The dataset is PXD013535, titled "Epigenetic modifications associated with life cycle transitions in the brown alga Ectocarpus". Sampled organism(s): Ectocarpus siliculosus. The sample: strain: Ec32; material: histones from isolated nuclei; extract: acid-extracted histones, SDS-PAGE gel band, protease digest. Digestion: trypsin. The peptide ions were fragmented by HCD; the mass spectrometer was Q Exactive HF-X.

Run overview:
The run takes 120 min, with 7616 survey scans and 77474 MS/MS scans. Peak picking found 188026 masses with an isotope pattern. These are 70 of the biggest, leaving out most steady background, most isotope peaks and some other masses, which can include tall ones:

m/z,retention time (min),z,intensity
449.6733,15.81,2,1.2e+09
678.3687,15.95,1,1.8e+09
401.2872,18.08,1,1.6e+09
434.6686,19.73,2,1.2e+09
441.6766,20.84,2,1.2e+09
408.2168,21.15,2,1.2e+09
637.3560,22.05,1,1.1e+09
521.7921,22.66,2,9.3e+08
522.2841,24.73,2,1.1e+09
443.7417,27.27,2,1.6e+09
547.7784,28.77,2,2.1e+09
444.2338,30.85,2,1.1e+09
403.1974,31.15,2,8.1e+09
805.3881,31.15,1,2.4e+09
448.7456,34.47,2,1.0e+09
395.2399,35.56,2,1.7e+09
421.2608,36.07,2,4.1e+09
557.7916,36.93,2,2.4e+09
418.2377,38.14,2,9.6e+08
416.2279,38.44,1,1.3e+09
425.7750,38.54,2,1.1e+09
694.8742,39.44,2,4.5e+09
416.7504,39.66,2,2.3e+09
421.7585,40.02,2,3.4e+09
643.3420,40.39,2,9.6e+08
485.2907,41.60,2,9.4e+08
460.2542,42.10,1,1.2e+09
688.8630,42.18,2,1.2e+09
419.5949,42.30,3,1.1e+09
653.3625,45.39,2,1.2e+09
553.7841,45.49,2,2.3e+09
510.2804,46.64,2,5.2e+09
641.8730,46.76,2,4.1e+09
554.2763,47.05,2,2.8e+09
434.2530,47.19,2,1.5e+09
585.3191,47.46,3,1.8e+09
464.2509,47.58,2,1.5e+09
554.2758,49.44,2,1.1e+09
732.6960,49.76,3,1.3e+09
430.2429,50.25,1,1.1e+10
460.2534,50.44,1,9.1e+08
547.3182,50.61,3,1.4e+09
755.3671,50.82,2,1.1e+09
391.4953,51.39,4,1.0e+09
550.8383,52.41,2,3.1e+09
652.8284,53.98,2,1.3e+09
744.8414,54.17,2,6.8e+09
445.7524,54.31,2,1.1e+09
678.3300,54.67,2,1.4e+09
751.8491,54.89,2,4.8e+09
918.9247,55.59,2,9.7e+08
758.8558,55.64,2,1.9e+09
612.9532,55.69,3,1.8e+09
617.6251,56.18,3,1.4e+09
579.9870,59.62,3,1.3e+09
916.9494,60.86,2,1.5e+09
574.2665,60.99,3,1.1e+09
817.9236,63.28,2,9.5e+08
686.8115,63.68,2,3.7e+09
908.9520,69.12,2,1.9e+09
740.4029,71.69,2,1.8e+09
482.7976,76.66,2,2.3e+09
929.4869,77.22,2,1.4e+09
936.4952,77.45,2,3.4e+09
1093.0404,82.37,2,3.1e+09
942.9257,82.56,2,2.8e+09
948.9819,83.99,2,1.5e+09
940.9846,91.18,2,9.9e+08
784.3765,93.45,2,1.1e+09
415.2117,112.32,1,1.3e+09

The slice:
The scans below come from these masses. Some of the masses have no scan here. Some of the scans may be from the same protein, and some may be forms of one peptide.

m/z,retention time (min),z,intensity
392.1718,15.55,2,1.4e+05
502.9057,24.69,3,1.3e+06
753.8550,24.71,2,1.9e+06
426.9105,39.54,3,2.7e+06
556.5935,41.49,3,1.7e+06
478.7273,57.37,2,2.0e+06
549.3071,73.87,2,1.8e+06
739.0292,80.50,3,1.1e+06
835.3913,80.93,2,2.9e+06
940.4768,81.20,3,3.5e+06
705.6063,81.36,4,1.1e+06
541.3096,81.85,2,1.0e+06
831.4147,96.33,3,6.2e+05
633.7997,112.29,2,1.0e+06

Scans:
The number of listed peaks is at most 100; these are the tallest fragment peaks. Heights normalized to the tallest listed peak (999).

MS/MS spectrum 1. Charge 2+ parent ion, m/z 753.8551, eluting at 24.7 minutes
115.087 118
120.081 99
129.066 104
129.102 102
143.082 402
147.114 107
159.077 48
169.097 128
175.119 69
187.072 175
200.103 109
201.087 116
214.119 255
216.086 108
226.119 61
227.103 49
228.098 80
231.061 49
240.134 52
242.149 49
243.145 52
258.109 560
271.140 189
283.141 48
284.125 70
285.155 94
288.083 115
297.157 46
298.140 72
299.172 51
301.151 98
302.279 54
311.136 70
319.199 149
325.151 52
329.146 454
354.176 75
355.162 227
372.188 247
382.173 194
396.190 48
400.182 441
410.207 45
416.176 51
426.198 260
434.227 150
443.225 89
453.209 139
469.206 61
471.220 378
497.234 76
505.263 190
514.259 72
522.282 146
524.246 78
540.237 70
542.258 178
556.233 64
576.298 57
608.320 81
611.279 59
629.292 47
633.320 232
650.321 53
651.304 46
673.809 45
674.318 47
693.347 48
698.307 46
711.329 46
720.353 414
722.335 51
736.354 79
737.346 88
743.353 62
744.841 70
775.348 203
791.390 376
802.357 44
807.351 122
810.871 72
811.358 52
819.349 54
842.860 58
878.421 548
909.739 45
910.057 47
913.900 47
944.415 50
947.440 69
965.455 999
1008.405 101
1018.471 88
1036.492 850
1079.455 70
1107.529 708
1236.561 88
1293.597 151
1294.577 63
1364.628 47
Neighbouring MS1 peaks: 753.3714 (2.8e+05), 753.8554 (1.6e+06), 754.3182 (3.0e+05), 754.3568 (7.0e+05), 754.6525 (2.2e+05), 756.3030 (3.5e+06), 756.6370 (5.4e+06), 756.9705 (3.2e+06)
Peak labels:
  965.455 y11
  1036.492 y12
  1107.529 y13
  258.109 internal-AGE
  878.421 y10
  329.146 internal-AAGE
  400.182 b5
  720.353 y8
  143.082 b2
  471.220 b6
  791.390 y9
  214.119 b3
  372.188 a5
  633.320 y7
  382.173 b5-H2O
  505.263 y5
  271.140 b4
  542.258 b7
  187.072 internal-GE
  1293.597 y15
  434.227 y4
  319.199 y3
  453.209 b6-H2O
  115.087 a2
  201.087 internal-EA
  200.103 internal-AAG
  147.114 y1
  129.066 internal-AG
  129.102 y1-H2O
  443.225 a6
  1236.561 y14
  524.246 b7-H2O
  514.259 a7
  947.440 y11-H2O
  611.279 b8-H2O
  576.298 y6
  243.145 a4
  159.077 internal-AS
  1364.628 y16
  629.292 b8
  698.307 b9-H2O
  673.809 y16-H2O²⁺
Possible identities:
#1 AAAGEAASSASGAADTAK [confident]
Source protein: Thioredoxin (Esi_0073_0068, D7G6A7)

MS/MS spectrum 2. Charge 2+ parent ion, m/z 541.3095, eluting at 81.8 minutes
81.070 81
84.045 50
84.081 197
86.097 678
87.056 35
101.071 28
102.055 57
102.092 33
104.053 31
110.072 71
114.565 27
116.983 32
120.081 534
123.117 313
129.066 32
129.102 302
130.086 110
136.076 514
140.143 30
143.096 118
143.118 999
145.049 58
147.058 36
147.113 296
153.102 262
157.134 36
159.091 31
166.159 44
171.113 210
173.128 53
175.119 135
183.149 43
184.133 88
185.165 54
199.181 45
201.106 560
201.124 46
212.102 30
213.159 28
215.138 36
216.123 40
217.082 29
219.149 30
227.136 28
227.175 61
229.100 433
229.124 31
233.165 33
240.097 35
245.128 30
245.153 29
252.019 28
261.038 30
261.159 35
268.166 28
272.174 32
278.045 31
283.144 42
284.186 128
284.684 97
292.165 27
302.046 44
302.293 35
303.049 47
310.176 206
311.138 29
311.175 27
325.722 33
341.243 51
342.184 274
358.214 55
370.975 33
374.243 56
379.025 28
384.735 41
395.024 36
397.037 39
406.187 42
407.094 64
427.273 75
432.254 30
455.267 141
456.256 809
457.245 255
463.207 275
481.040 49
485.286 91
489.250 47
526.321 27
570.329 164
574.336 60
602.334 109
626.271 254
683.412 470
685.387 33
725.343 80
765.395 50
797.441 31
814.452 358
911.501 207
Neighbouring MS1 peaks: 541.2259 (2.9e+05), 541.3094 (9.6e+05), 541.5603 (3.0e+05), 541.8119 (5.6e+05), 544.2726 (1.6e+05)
Peak labels:
  143.118 a2
  456.256 y7²⁺
  86.097 imm(L/I)
  201.106 internal-PM-CO
  120.081 imm(F)
  136.076 imm(Y)
  683.412 y5
  229.100 internal-PM
  814.452 y6
  129.102 y1-H2O
  147.113 y1
  342.184 internal-LPM
  153.102 b2-H2O
  457.245 y3
  171.113 b2
  911.501 y7
  310.176 y2
  84.081 imm(K-NH3)
  570.329 y4
  455.267 internal-LPML
  130.086 y1-NH3
  602.334 internal-PMLIF
  227.175 internal-LI
  374.243 internal-LIF
  358.214 internal-MLI
  765.395 internal-PMLIFY
  199.181 internal-LI-CO
  283.144 internal-FY-CO
  261.159 internal-IF
  233.165 internal-IF-CO
  104.053 imm(M)
  311.138 internal-FY
  268.166 b3
  292.165 y2-H2O
Possible identities:
#1 GLPMLIFYK [confident]
Source protein: Thioredoxin (Esi_0073_0068, D7G6A7)

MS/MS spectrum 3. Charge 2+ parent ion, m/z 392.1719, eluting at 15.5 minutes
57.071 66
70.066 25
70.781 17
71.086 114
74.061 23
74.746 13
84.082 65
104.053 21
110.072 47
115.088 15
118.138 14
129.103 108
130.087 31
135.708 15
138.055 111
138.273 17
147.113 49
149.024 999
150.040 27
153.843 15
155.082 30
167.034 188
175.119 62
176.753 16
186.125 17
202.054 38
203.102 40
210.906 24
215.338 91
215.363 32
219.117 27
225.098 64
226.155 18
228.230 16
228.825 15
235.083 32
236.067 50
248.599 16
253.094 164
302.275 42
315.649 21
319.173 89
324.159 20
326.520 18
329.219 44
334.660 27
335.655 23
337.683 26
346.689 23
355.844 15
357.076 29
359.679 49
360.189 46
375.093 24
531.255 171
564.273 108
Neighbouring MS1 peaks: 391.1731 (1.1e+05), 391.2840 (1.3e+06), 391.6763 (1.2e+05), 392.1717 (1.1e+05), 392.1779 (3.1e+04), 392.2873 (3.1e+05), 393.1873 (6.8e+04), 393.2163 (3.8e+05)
Peak labels:
  531.255 y5
  253.094 b2
  319.173 y3
  225.098 a2
  175.119 y1
  110.072 imm(H)
  235.083 b2-H2O
  334.660 y6²⁺
  70.066 imm(P)
Possible identities:
#1 DHPDSGR [likely]
Source protein: asparagine synthase (glutamine-hydrolyzing) (AS-B, D7FL91), if the peptide is right

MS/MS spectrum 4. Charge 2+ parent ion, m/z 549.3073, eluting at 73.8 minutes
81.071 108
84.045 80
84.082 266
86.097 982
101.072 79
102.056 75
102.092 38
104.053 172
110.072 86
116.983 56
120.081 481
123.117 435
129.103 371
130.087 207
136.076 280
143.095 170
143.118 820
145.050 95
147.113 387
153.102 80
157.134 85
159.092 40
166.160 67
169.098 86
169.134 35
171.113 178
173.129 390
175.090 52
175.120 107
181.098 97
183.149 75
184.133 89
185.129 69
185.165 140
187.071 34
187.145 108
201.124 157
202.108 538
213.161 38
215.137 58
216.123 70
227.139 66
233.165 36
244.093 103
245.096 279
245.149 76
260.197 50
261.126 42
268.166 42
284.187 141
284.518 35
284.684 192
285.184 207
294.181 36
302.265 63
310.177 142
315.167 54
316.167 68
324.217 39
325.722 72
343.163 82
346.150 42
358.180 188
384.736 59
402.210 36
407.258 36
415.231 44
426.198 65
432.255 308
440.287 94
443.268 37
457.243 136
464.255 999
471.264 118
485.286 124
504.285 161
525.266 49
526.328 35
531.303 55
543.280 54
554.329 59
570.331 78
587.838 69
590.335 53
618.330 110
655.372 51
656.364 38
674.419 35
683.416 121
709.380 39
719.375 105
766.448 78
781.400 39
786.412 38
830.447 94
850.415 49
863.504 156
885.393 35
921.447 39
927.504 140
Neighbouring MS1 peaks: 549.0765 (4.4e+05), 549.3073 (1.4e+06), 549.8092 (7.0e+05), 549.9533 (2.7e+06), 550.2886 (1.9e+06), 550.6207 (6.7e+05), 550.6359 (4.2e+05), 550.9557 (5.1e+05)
Compared with scan 2, the neutral mass is about 16.00 Da heavier. The peaks in common include that scan's b2, b3, y1, y2, y3, y4 and y5. Moved by the same mass, divided by the ion's charge: that scan's y6 to 830.447, y7 to 927.504, y7²⁺ to 464.255.
Peak labels:
  464.255 y7²⁺
  86.097 imm(L/I)
  143.118 a2
  120.081 imm(F)
  147.113 y1
  129.103 y1-H2O
  432.255 y7-CH4SO²⁺
  136.076 imm(Y)
  84.082 imm(K-NH3)
  130.087 y1-NH3
  358.180 internal-LPM[+15.9949]
  171.113 b2
  104.053 imm(M)
  863.504 y7-CH4SO
  310.177 y2
  927.504 y7
  457.243 y3
  683.416 y5
  471.264 internal-LPM[+15.9949]L
  830.447 y6
  153.102 b2-H2O
  766.448 y6-CH4SO
  570.331 y4
  268.166 b3
  781.400 internal-PM[+15.9949]LIFY
Possible identities:
#1 GLPM[+15.9949]LIFYK [confident]
Source protein: Thioredoxin (Esi_0073_0068, D7G6A7)
Probably co-isolated: TVDAGVLAAMTNPM[+15.9949]LK (3+), giving b2 201.124, y2 260.197, y4 504.285, b6 543.280, y5 618.330, b7 656.364, y6 719.375, y7 850.415

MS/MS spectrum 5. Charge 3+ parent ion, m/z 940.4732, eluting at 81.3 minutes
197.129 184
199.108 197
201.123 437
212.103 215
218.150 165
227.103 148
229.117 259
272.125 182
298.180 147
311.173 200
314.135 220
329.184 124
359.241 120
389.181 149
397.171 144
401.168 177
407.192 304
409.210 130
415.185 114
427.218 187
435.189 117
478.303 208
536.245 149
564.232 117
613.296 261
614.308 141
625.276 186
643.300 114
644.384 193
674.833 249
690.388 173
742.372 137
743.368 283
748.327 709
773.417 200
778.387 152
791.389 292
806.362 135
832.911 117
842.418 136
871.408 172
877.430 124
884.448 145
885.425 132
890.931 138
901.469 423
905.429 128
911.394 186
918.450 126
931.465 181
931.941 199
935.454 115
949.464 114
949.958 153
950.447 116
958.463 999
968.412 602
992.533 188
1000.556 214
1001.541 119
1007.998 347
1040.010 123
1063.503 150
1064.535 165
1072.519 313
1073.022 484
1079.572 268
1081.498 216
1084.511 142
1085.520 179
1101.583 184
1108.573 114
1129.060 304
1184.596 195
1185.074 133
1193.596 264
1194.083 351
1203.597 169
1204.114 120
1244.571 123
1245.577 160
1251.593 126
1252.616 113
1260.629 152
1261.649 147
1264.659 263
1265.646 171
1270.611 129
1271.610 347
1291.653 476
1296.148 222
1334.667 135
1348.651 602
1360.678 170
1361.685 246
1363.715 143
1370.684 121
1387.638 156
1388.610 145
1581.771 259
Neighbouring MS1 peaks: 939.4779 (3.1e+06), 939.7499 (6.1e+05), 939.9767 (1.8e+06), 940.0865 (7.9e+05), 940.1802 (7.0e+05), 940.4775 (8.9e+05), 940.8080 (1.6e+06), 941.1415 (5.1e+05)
Peak labels:
  1073.022 y19²⁺
  201.123 a2
  901.469 y8
  1264.659 y11
  229.117 b2
  1296.148 y23²⁺
  1000.556 y9
  773.417 y7
  644.384 y6
  1101.583 y10
  1064.535 y19-NH3²⁺
  1260.629 y22²⁺
  778.387 b14²⁺
  884.448 y8-NH3
  397.171 b4-H2O
  1363.715 y12
  359.241 y3
  935.454 y16-H2O²⁺
  415.185 b4
Possible identities:
#1 EVADFLGTVHHSYVYTVQEGLDAIR [confident]
Source protein: asparagine synthase (glutamine-hydrolyzing) (AS-B, D7FL91)
Probably co-isolated: ATGVVGEEPYGPDDWYLGYPDC[+57.0215]AGTK (3+), giving b4 329.184, y7 748.327, y8 911.394, y9 968.412, y10 1081.498, y11 1244.571

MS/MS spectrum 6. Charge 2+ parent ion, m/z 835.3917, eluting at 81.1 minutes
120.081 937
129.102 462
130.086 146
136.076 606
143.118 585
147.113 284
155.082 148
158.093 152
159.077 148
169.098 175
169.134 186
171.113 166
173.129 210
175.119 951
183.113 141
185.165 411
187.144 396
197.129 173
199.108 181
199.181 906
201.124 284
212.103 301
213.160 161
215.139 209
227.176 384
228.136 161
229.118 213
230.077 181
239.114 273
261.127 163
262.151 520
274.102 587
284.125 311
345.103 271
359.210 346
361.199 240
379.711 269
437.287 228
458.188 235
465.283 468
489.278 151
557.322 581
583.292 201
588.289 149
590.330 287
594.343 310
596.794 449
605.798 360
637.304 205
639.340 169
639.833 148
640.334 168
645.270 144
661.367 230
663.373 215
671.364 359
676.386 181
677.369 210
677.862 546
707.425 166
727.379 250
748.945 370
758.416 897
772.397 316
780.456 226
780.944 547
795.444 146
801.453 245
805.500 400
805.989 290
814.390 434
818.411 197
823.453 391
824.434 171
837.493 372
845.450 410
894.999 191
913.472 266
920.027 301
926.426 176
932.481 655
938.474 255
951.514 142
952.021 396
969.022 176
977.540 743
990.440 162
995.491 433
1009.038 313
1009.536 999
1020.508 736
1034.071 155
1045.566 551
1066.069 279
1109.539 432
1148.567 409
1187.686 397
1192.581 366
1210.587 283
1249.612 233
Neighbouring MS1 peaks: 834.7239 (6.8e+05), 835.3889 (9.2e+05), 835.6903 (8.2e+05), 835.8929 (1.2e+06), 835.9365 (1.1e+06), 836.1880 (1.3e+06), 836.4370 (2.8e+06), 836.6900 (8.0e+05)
Peak labels:
  175.119 y1
  120.081 imm(F)
  1020.508 y7
  136.076 imm(Y)
  274.102 b3
  557.322 y4
  1148.567 y8
  671.364 y5
  361.199 y2
  1249.612 y9
  158.093 y1-NH3
  159.077 b2
Possible identities:
#1 TGDFTQWYNPVWR [confident]
Source protein: asparagine synthase (glutamine-hydrolyzing) (AS-B, D7FL91)

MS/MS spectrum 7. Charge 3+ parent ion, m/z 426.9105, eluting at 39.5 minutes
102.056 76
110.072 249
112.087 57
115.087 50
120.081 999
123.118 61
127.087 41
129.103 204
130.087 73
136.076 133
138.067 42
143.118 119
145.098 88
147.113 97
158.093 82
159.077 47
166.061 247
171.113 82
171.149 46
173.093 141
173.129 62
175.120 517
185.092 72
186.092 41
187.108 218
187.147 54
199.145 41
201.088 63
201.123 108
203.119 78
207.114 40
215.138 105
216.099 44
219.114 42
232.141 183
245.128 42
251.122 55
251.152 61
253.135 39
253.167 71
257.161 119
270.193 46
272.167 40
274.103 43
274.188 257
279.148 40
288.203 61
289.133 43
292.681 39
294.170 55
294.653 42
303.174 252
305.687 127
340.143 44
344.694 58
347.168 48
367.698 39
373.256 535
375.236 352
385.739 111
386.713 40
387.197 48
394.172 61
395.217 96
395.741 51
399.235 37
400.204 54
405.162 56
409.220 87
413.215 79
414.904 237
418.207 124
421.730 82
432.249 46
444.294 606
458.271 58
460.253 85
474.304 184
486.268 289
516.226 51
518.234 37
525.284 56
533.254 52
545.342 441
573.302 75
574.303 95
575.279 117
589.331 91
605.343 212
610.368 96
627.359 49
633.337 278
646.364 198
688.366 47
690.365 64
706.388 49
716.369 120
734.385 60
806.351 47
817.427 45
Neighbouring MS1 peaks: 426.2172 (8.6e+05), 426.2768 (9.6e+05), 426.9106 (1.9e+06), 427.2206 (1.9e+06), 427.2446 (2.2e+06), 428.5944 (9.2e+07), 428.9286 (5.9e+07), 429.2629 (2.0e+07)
Peak labels:
  120.081 imm(F)
  444.294 y4
  373.256 y3
  175.120 y1
  545.342 y5
  486.268 b4
  633.337 b5
  274.188 y2
  605.343 a5
  716.369 b6-H2O
  257.161 y2-NH3
  158.093 y1-NH3
  102.056 imm(E)
  253.167 b2-NH3
  734.385 b6
  458.271 a4
  112.087 imm(R-NH3)
  294.170 y8³⁺
  706.388 a6
  270.193 b2
  817.427 b7-H2O
  127.087 b2-NH3²⁺
  367.698 b6²⁺
  399.235 b3
Possible identities:
#1 LRESFTTAVVR [confident]
Source protein: asparagine synthase (glutamine-hydrolyzing) (AS-B, D7FL91)
Probably co-isolated: KC[+57.0215]PFTGDVSIR (3+), giving y2 288.203, b2 289.133, y3 375.236, y4 474.304, b4 533.254, y5 589.331, b7 806.351

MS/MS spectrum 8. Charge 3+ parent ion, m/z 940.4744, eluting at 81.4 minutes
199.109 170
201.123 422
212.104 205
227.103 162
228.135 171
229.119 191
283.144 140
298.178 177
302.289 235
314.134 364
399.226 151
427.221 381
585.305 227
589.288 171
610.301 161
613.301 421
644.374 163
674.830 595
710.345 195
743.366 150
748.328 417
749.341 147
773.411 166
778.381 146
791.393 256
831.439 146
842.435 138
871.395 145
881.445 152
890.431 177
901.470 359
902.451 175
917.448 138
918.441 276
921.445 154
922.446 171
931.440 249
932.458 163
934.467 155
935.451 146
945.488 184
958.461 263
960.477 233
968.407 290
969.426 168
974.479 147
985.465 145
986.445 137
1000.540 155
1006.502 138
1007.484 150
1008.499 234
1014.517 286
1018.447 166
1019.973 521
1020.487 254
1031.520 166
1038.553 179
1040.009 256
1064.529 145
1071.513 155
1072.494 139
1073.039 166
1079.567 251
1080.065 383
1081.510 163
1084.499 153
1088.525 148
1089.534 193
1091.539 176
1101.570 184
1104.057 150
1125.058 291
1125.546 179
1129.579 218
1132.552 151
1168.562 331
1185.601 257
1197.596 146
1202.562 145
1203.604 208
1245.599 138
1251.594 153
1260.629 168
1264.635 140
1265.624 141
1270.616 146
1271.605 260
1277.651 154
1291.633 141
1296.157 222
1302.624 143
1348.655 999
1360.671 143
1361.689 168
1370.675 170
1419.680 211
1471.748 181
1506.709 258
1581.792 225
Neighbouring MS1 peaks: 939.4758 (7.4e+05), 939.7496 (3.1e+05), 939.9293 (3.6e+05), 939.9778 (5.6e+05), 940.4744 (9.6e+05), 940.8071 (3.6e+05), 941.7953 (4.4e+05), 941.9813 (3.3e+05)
Same precursor as scan 5 and at about the same time. Shared peaks include scan 5's y7, y8, y9, y10, y11, y19²⁺, y22²⁺ and y23²⁺.
Peak labels:
  201.123 a2
  901.470 y8
  1296.157 y23²⁺
  1129.579 y20²⁺
  229.119 b2
  1101.570 y10
  1260.629 y22²⁺
  773.411 y7
  1073.039 y19²⁺
  644.374 y6
  932.458 b9
  934.467 precursor-H2O³⁺
  1000.540 y9
  1088.525 b19²⁺
  935.451 y16-H2O²⁺
  778.381 b14²⁺
  1064.529 y19-NH3²⁺
  1264.635 y11
Possible identities:
#1 EVADFLGTVHHSYVYTVQEGLDAIR [probable]
Source protein: asparagine synthase (glutamine-hydrolyzing) (AS-B, D7FL91)

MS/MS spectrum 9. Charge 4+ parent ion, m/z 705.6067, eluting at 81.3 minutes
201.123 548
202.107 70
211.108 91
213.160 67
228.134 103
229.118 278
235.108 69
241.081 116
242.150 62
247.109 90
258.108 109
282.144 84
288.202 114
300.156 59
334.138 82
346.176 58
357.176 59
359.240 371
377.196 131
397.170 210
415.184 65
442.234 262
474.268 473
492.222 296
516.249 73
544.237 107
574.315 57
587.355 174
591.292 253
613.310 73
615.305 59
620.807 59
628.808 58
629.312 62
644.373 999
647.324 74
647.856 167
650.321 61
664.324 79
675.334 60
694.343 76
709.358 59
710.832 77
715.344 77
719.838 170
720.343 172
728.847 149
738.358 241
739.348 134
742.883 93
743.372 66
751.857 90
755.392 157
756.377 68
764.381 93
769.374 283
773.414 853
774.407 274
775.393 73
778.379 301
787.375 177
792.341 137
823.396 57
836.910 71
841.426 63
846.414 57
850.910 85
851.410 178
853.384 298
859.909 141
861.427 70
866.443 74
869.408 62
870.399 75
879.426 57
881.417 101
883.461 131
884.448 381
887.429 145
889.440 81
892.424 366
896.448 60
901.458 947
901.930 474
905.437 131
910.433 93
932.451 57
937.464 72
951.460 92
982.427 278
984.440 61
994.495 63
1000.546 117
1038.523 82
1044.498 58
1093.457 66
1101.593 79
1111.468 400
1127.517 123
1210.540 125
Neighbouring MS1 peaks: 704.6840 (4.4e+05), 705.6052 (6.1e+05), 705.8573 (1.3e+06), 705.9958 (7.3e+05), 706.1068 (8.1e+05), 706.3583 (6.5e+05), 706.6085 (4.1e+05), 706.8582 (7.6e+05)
The same neutral mass as scan 5, at another charge and at about the same time. Shared peaks include scan 5's b2, b4, b14²⁺, y3, y6, y7, y9 and y10.
Peak labels:
  644.373 y6
  773.414 y7
  201.123 a2
  474.268 y4
  884.448 y8-NH3
  359.240 y3
  778.379 b14²⁺
  769.374 b14-H2O²⁺
  229.118 b2
  442.234 y8-H2O²⁺
  397.170 b4-H2O
  587.355 y5
  720.343 b13-H2O²⁺ M+1
  719.838 b13-H2O²⁺
  728.847 b13²⁺
  859.909 b15²⁺
  883.461 y8-H2O
  1000.546 y9
  288.202 y2
  258.108 internal-QE
  544.237 b5-H2O
  228.134 internal-VQ
  910.433 b16²⁺
  211.108 b2-H2O
  850.910 b15-H2O²⁺
  282.144 b3-H2O
  334.138 internal-ADF
  1101.593 y10
  647.324 b12²⁺
  756.377 y7-NH3
  415.184 b4
  675.334 b6
  300.156 b3
  357.176 internal-VQE
Possible identities:
#1 EVADFLGTVHHSYVYTVQEGLDAIR [confident]
Source protein: asparagine synthase (glutamine-hydrolyzing) (AS-B, D7FL91)
Probably co-isolated: ALGM[+15.9949]STGASLVEEDFVDMAR (3+), giving b3 242.150, y3 377.196, y4 492.222, y5 591.292, y6 738.358, y7 853.384, b10 905.437, y8 982.427, y9 1111.468, y10 1210.540

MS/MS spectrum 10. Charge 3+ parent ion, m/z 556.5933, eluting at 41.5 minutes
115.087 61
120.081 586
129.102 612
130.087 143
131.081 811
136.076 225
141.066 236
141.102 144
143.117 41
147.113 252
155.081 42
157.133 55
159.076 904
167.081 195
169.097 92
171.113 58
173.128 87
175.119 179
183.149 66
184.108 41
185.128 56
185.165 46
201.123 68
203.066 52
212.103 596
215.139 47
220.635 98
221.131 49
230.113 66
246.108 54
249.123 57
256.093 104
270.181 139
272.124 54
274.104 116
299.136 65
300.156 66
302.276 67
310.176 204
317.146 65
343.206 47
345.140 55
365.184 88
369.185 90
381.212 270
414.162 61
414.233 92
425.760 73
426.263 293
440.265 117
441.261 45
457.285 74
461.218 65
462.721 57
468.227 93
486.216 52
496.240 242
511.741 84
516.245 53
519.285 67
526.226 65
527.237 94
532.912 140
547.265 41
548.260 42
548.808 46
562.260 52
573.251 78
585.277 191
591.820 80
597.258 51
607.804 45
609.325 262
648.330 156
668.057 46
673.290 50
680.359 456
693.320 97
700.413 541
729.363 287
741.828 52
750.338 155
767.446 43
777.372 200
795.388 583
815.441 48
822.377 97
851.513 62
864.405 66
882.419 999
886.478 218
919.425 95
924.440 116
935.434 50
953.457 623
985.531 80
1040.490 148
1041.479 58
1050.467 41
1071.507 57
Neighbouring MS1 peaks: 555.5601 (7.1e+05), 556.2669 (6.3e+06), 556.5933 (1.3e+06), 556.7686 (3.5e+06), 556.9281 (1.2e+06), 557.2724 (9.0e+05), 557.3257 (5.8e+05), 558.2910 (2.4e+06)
Peak labels:
  129.102 y1-H2O
  120.081 imm(F)
  147.113 y1
  777.372 y6
  648.330 y5
  750.338 y12²⁺
  141.102 a2
  130.087 y1-NH3
  532.912 y13³⁺
  924.440 y7
  693.320 y11²⁺
  468.227 b5
  169.097 b2
  519.285 y4
  462.721 y7²⁺
  1071.507 y8
  741.828 y12-NH3²⁺
  597.258 b6
Possible identities:
#1 APNGQEFFEETRDK [probable]
Source protein: asparagine synthase (glutamine-hydrolyzing) (AS-B, D7FL91)
Probably co-isolated: ASASDALDAYK (2+), giving b2 159.076, b3 230.113, y2 310.176, b4 317.146, y3 381.212, y4 496.240, y5 609.325, y6 680.359, y7 795.388, y8 882.419, y9 953.457, y10 1040.490

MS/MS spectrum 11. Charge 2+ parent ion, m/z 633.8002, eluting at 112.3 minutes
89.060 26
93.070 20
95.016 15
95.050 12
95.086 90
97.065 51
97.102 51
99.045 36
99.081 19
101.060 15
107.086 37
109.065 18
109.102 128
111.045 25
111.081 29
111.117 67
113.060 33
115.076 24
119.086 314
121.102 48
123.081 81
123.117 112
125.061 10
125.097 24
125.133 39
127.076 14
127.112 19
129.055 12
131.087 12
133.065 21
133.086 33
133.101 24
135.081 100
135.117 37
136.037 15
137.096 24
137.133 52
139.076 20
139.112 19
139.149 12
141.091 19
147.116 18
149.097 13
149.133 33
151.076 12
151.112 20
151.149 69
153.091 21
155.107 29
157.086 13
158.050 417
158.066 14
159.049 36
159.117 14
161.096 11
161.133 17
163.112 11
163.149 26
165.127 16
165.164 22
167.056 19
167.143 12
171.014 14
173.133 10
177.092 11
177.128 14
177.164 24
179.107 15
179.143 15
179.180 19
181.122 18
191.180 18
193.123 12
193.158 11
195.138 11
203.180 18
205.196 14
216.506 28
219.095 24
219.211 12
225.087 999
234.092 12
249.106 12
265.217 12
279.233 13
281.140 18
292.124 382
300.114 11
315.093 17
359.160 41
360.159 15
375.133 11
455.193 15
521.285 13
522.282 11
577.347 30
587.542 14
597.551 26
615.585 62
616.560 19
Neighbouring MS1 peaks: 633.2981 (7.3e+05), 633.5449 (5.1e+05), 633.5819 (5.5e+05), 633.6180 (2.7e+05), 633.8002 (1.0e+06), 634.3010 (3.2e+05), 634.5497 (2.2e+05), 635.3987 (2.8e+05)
Peak labels: -
Possible identities: not identified

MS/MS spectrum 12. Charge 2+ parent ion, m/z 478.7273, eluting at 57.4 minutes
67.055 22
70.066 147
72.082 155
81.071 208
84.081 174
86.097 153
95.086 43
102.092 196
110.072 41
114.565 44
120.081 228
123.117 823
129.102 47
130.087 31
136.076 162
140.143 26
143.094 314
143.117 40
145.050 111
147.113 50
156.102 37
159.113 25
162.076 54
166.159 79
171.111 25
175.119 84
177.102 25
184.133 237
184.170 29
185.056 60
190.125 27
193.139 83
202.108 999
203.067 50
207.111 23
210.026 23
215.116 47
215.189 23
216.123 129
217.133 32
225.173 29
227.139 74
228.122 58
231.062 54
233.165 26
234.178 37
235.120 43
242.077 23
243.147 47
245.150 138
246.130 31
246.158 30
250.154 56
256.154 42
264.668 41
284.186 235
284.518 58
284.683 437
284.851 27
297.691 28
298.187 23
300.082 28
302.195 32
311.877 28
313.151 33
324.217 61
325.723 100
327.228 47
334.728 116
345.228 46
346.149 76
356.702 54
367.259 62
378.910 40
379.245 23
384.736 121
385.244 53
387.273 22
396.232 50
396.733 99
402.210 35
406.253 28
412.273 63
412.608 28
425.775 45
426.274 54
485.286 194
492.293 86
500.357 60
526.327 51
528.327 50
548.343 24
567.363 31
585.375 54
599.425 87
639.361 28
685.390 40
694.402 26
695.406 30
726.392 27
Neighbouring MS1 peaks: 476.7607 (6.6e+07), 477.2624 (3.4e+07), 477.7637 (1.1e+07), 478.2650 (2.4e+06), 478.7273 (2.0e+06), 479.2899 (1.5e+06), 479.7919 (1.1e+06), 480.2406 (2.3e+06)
Peak labels:
  120.081 imm(F)
  72.082 imm(V)
  492.293 y4
  175.119 y1
  231.062 b2
  203.067 a2
  345.228 y3
  246.158 y2
  300.082 b3-H2O
  639.361 y5
  726.392 y6
Possible identities:
#1 DDSFFVAR [probable]
Source protein: asparagine synthase (glutamine-hydrolyzing) (AS-B, D7FL91)

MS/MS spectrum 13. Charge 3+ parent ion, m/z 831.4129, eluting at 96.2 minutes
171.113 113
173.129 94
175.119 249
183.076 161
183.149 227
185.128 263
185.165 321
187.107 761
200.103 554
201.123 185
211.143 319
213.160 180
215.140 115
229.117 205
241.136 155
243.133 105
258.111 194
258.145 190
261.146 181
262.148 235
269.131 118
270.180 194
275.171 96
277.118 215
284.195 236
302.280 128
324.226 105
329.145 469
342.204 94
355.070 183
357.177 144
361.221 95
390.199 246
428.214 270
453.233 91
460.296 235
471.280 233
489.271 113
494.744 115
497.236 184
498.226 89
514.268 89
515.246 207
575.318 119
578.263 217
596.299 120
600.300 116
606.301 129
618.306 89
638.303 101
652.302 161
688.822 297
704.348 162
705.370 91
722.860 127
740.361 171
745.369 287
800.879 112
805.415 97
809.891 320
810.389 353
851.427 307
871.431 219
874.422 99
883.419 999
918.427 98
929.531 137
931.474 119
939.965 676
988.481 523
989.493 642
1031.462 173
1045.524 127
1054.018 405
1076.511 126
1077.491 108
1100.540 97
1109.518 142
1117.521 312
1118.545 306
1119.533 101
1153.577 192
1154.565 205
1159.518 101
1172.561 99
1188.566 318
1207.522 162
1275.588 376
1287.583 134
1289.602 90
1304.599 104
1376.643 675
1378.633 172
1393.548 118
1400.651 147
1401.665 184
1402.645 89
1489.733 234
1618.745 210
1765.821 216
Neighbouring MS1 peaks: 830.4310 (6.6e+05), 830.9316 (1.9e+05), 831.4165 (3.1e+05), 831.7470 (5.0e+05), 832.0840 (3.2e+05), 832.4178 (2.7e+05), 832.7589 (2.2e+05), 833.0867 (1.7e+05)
Peak labels:
  883.419 y15²⁺
  187.107 b2
  939.965 y16²⁺
  1376.643 y12
  989.493 y17²⁺
  200.103 internal-AQ
  988.481 y8
  329.145 internal-AQE
  1054.018 y18²⁺
  1275.588 y11
  810.389 y14²⁺ M+1
  185.165 internal-VI-CO
  809.891 y14²⁺
  1188.566 y10
  1117.521 y9
  851.427 y7
  688.822 y12²⁺
  745.369 y13²⁺
  428.214 internal-VAQE
  175.119 y1
  390.199 internal-IFE
  262.148 y2
  460.296 y4
  1489.733 y13
  1765.821 y15
  277.118 internal-FE
  1618.745 y14
  515.246 b5
  229.117 internal-EV
  258.111 internal-QE
  1153.577 y20²⁺
  258.145 b3
  201.123 internal-EV-CO
  497.236 b5-H2O
  213.160 internal-VI
  704.348 y6
  357.177 internal-QEV
  1109.518 y19-NH3²⁺
  1045.524 y18-NH3²⁺
  596.299 b6-H2O
  575.318 y5
  215.140 internal-IT
  494.744 y8²⁺
  171.113 internal-VA
  489.271 internal-EVIF
  800.879 y14-H2O²⁺
  243.133 internal-EI
  638.303 y11²⁺
  874.422 y15-H2O²⁺
  361.221 y3
  342.204 internal-EVI
  498.226 b5-NH3
Possible identities:
#1 SVAQEVIFEITSAEHFEDVVSR [confident]
Source protein: Thioredoxin (Esi_0073_0068, D7G6A7)

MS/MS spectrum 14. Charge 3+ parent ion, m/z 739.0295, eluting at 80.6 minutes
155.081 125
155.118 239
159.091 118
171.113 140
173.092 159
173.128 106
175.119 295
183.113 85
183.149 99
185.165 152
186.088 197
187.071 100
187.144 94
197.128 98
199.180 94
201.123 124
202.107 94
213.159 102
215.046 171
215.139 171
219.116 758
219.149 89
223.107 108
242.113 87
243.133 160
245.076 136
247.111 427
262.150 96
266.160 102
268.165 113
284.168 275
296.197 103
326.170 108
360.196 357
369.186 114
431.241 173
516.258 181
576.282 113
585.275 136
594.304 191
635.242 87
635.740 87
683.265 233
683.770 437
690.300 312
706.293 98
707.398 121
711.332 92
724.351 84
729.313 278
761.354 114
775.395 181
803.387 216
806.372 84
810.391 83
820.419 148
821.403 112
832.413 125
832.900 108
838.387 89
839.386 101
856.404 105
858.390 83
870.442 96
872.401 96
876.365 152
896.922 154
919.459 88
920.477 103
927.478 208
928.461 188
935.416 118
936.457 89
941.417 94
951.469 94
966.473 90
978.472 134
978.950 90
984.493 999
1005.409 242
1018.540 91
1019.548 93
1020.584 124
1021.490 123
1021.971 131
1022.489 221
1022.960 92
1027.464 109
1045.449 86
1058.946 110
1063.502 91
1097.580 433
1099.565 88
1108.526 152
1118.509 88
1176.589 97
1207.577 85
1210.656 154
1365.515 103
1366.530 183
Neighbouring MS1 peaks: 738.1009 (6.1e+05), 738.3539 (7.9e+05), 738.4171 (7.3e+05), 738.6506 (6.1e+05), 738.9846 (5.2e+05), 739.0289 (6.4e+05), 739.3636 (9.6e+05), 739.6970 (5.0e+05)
Peak labels:
  984.493 y8
  219.116 a2
  1097.580 y9
  247.111 b2
  360.196 b3
  690.300 b7
  284.168 y2
  1005.409 b10
  927.478 y7
  594.304 y4
  928.461 y17²⁺
  431.241 y3
  1210.656 y10
  876.365 b9
  707.398 y5
  761.354 b8
  856.404 y15²⁺
  296.197 b3-CH4SO
  266.160 y2-H2O
  870.442 y6
  941.417 b10-CH4SO
  1118.509 b11
  919.459 y17-H2O²⁺
  183.113 b2-CH4SO
Possible identities:
#1 M[+15.9949]VLSGEGADELLGGYLYFHK [confident]
Source protein: asparagine synthase (glutamine-hydrolyzing) (AS-B, D7FL91)

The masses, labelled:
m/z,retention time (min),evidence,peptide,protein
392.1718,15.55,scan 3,DHPDSGR (uncertain),"AS-B, if the peptide is right"
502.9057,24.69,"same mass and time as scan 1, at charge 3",AAAGEAASSASGAADTAK,Thioredoxin (D7G6A7)
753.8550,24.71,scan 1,AAAGEAASSASGAADTAK,Thioredoxin (D7G6A7)
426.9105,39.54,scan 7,LRESFTTAVVR,AS-B
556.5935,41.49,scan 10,APNGQEFFEETRDK,AS-B
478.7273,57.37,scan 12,DDSFFVAR,AS-B
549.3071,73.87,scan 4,GLPM[+15.9949]LIFYK,Thioredoxin (D7G6A7)
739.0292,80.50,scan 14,M[+15.9949]VLSGEGADELLGGYLYFHK,AS-B
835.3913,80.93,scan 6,TGDFTQWYNPVWR,AS-B
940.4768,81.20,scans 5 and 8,EVADFLGTVHHSYVYTVQEGLDAIR,AS-B
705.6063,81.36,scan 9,EVADFLGTVHHSYVYTVQEGLDAIR,AS-B
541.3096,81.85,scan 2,GLPMLIFYK,Thioredoxin (D7G6A7)
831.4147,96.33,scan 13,SVAQEVIFEITSAEHFEDVVSR,Thioredoxin (D7G6A7)
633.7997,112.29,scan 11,unknown,-

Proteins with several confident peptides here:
- Scans 1, 2, 4 and 13: 3 peptides of Thioredoxin (Esi_0073_0068, D7G6A7). These scans cover residues 7-24, 39-60 and 134-142 of its 166 residues.
- Scans 5, 6, 7, 8, 9, 10, 12 and 14: 6 peptides of asparagine synthase (glutamine-hydrolyzing) (AS-B, D7FL91). These scans cover residues 132-139, 186-198, 213-223, 285-309 and 343-376 of its 580 residues. Scan 3 may belong here too.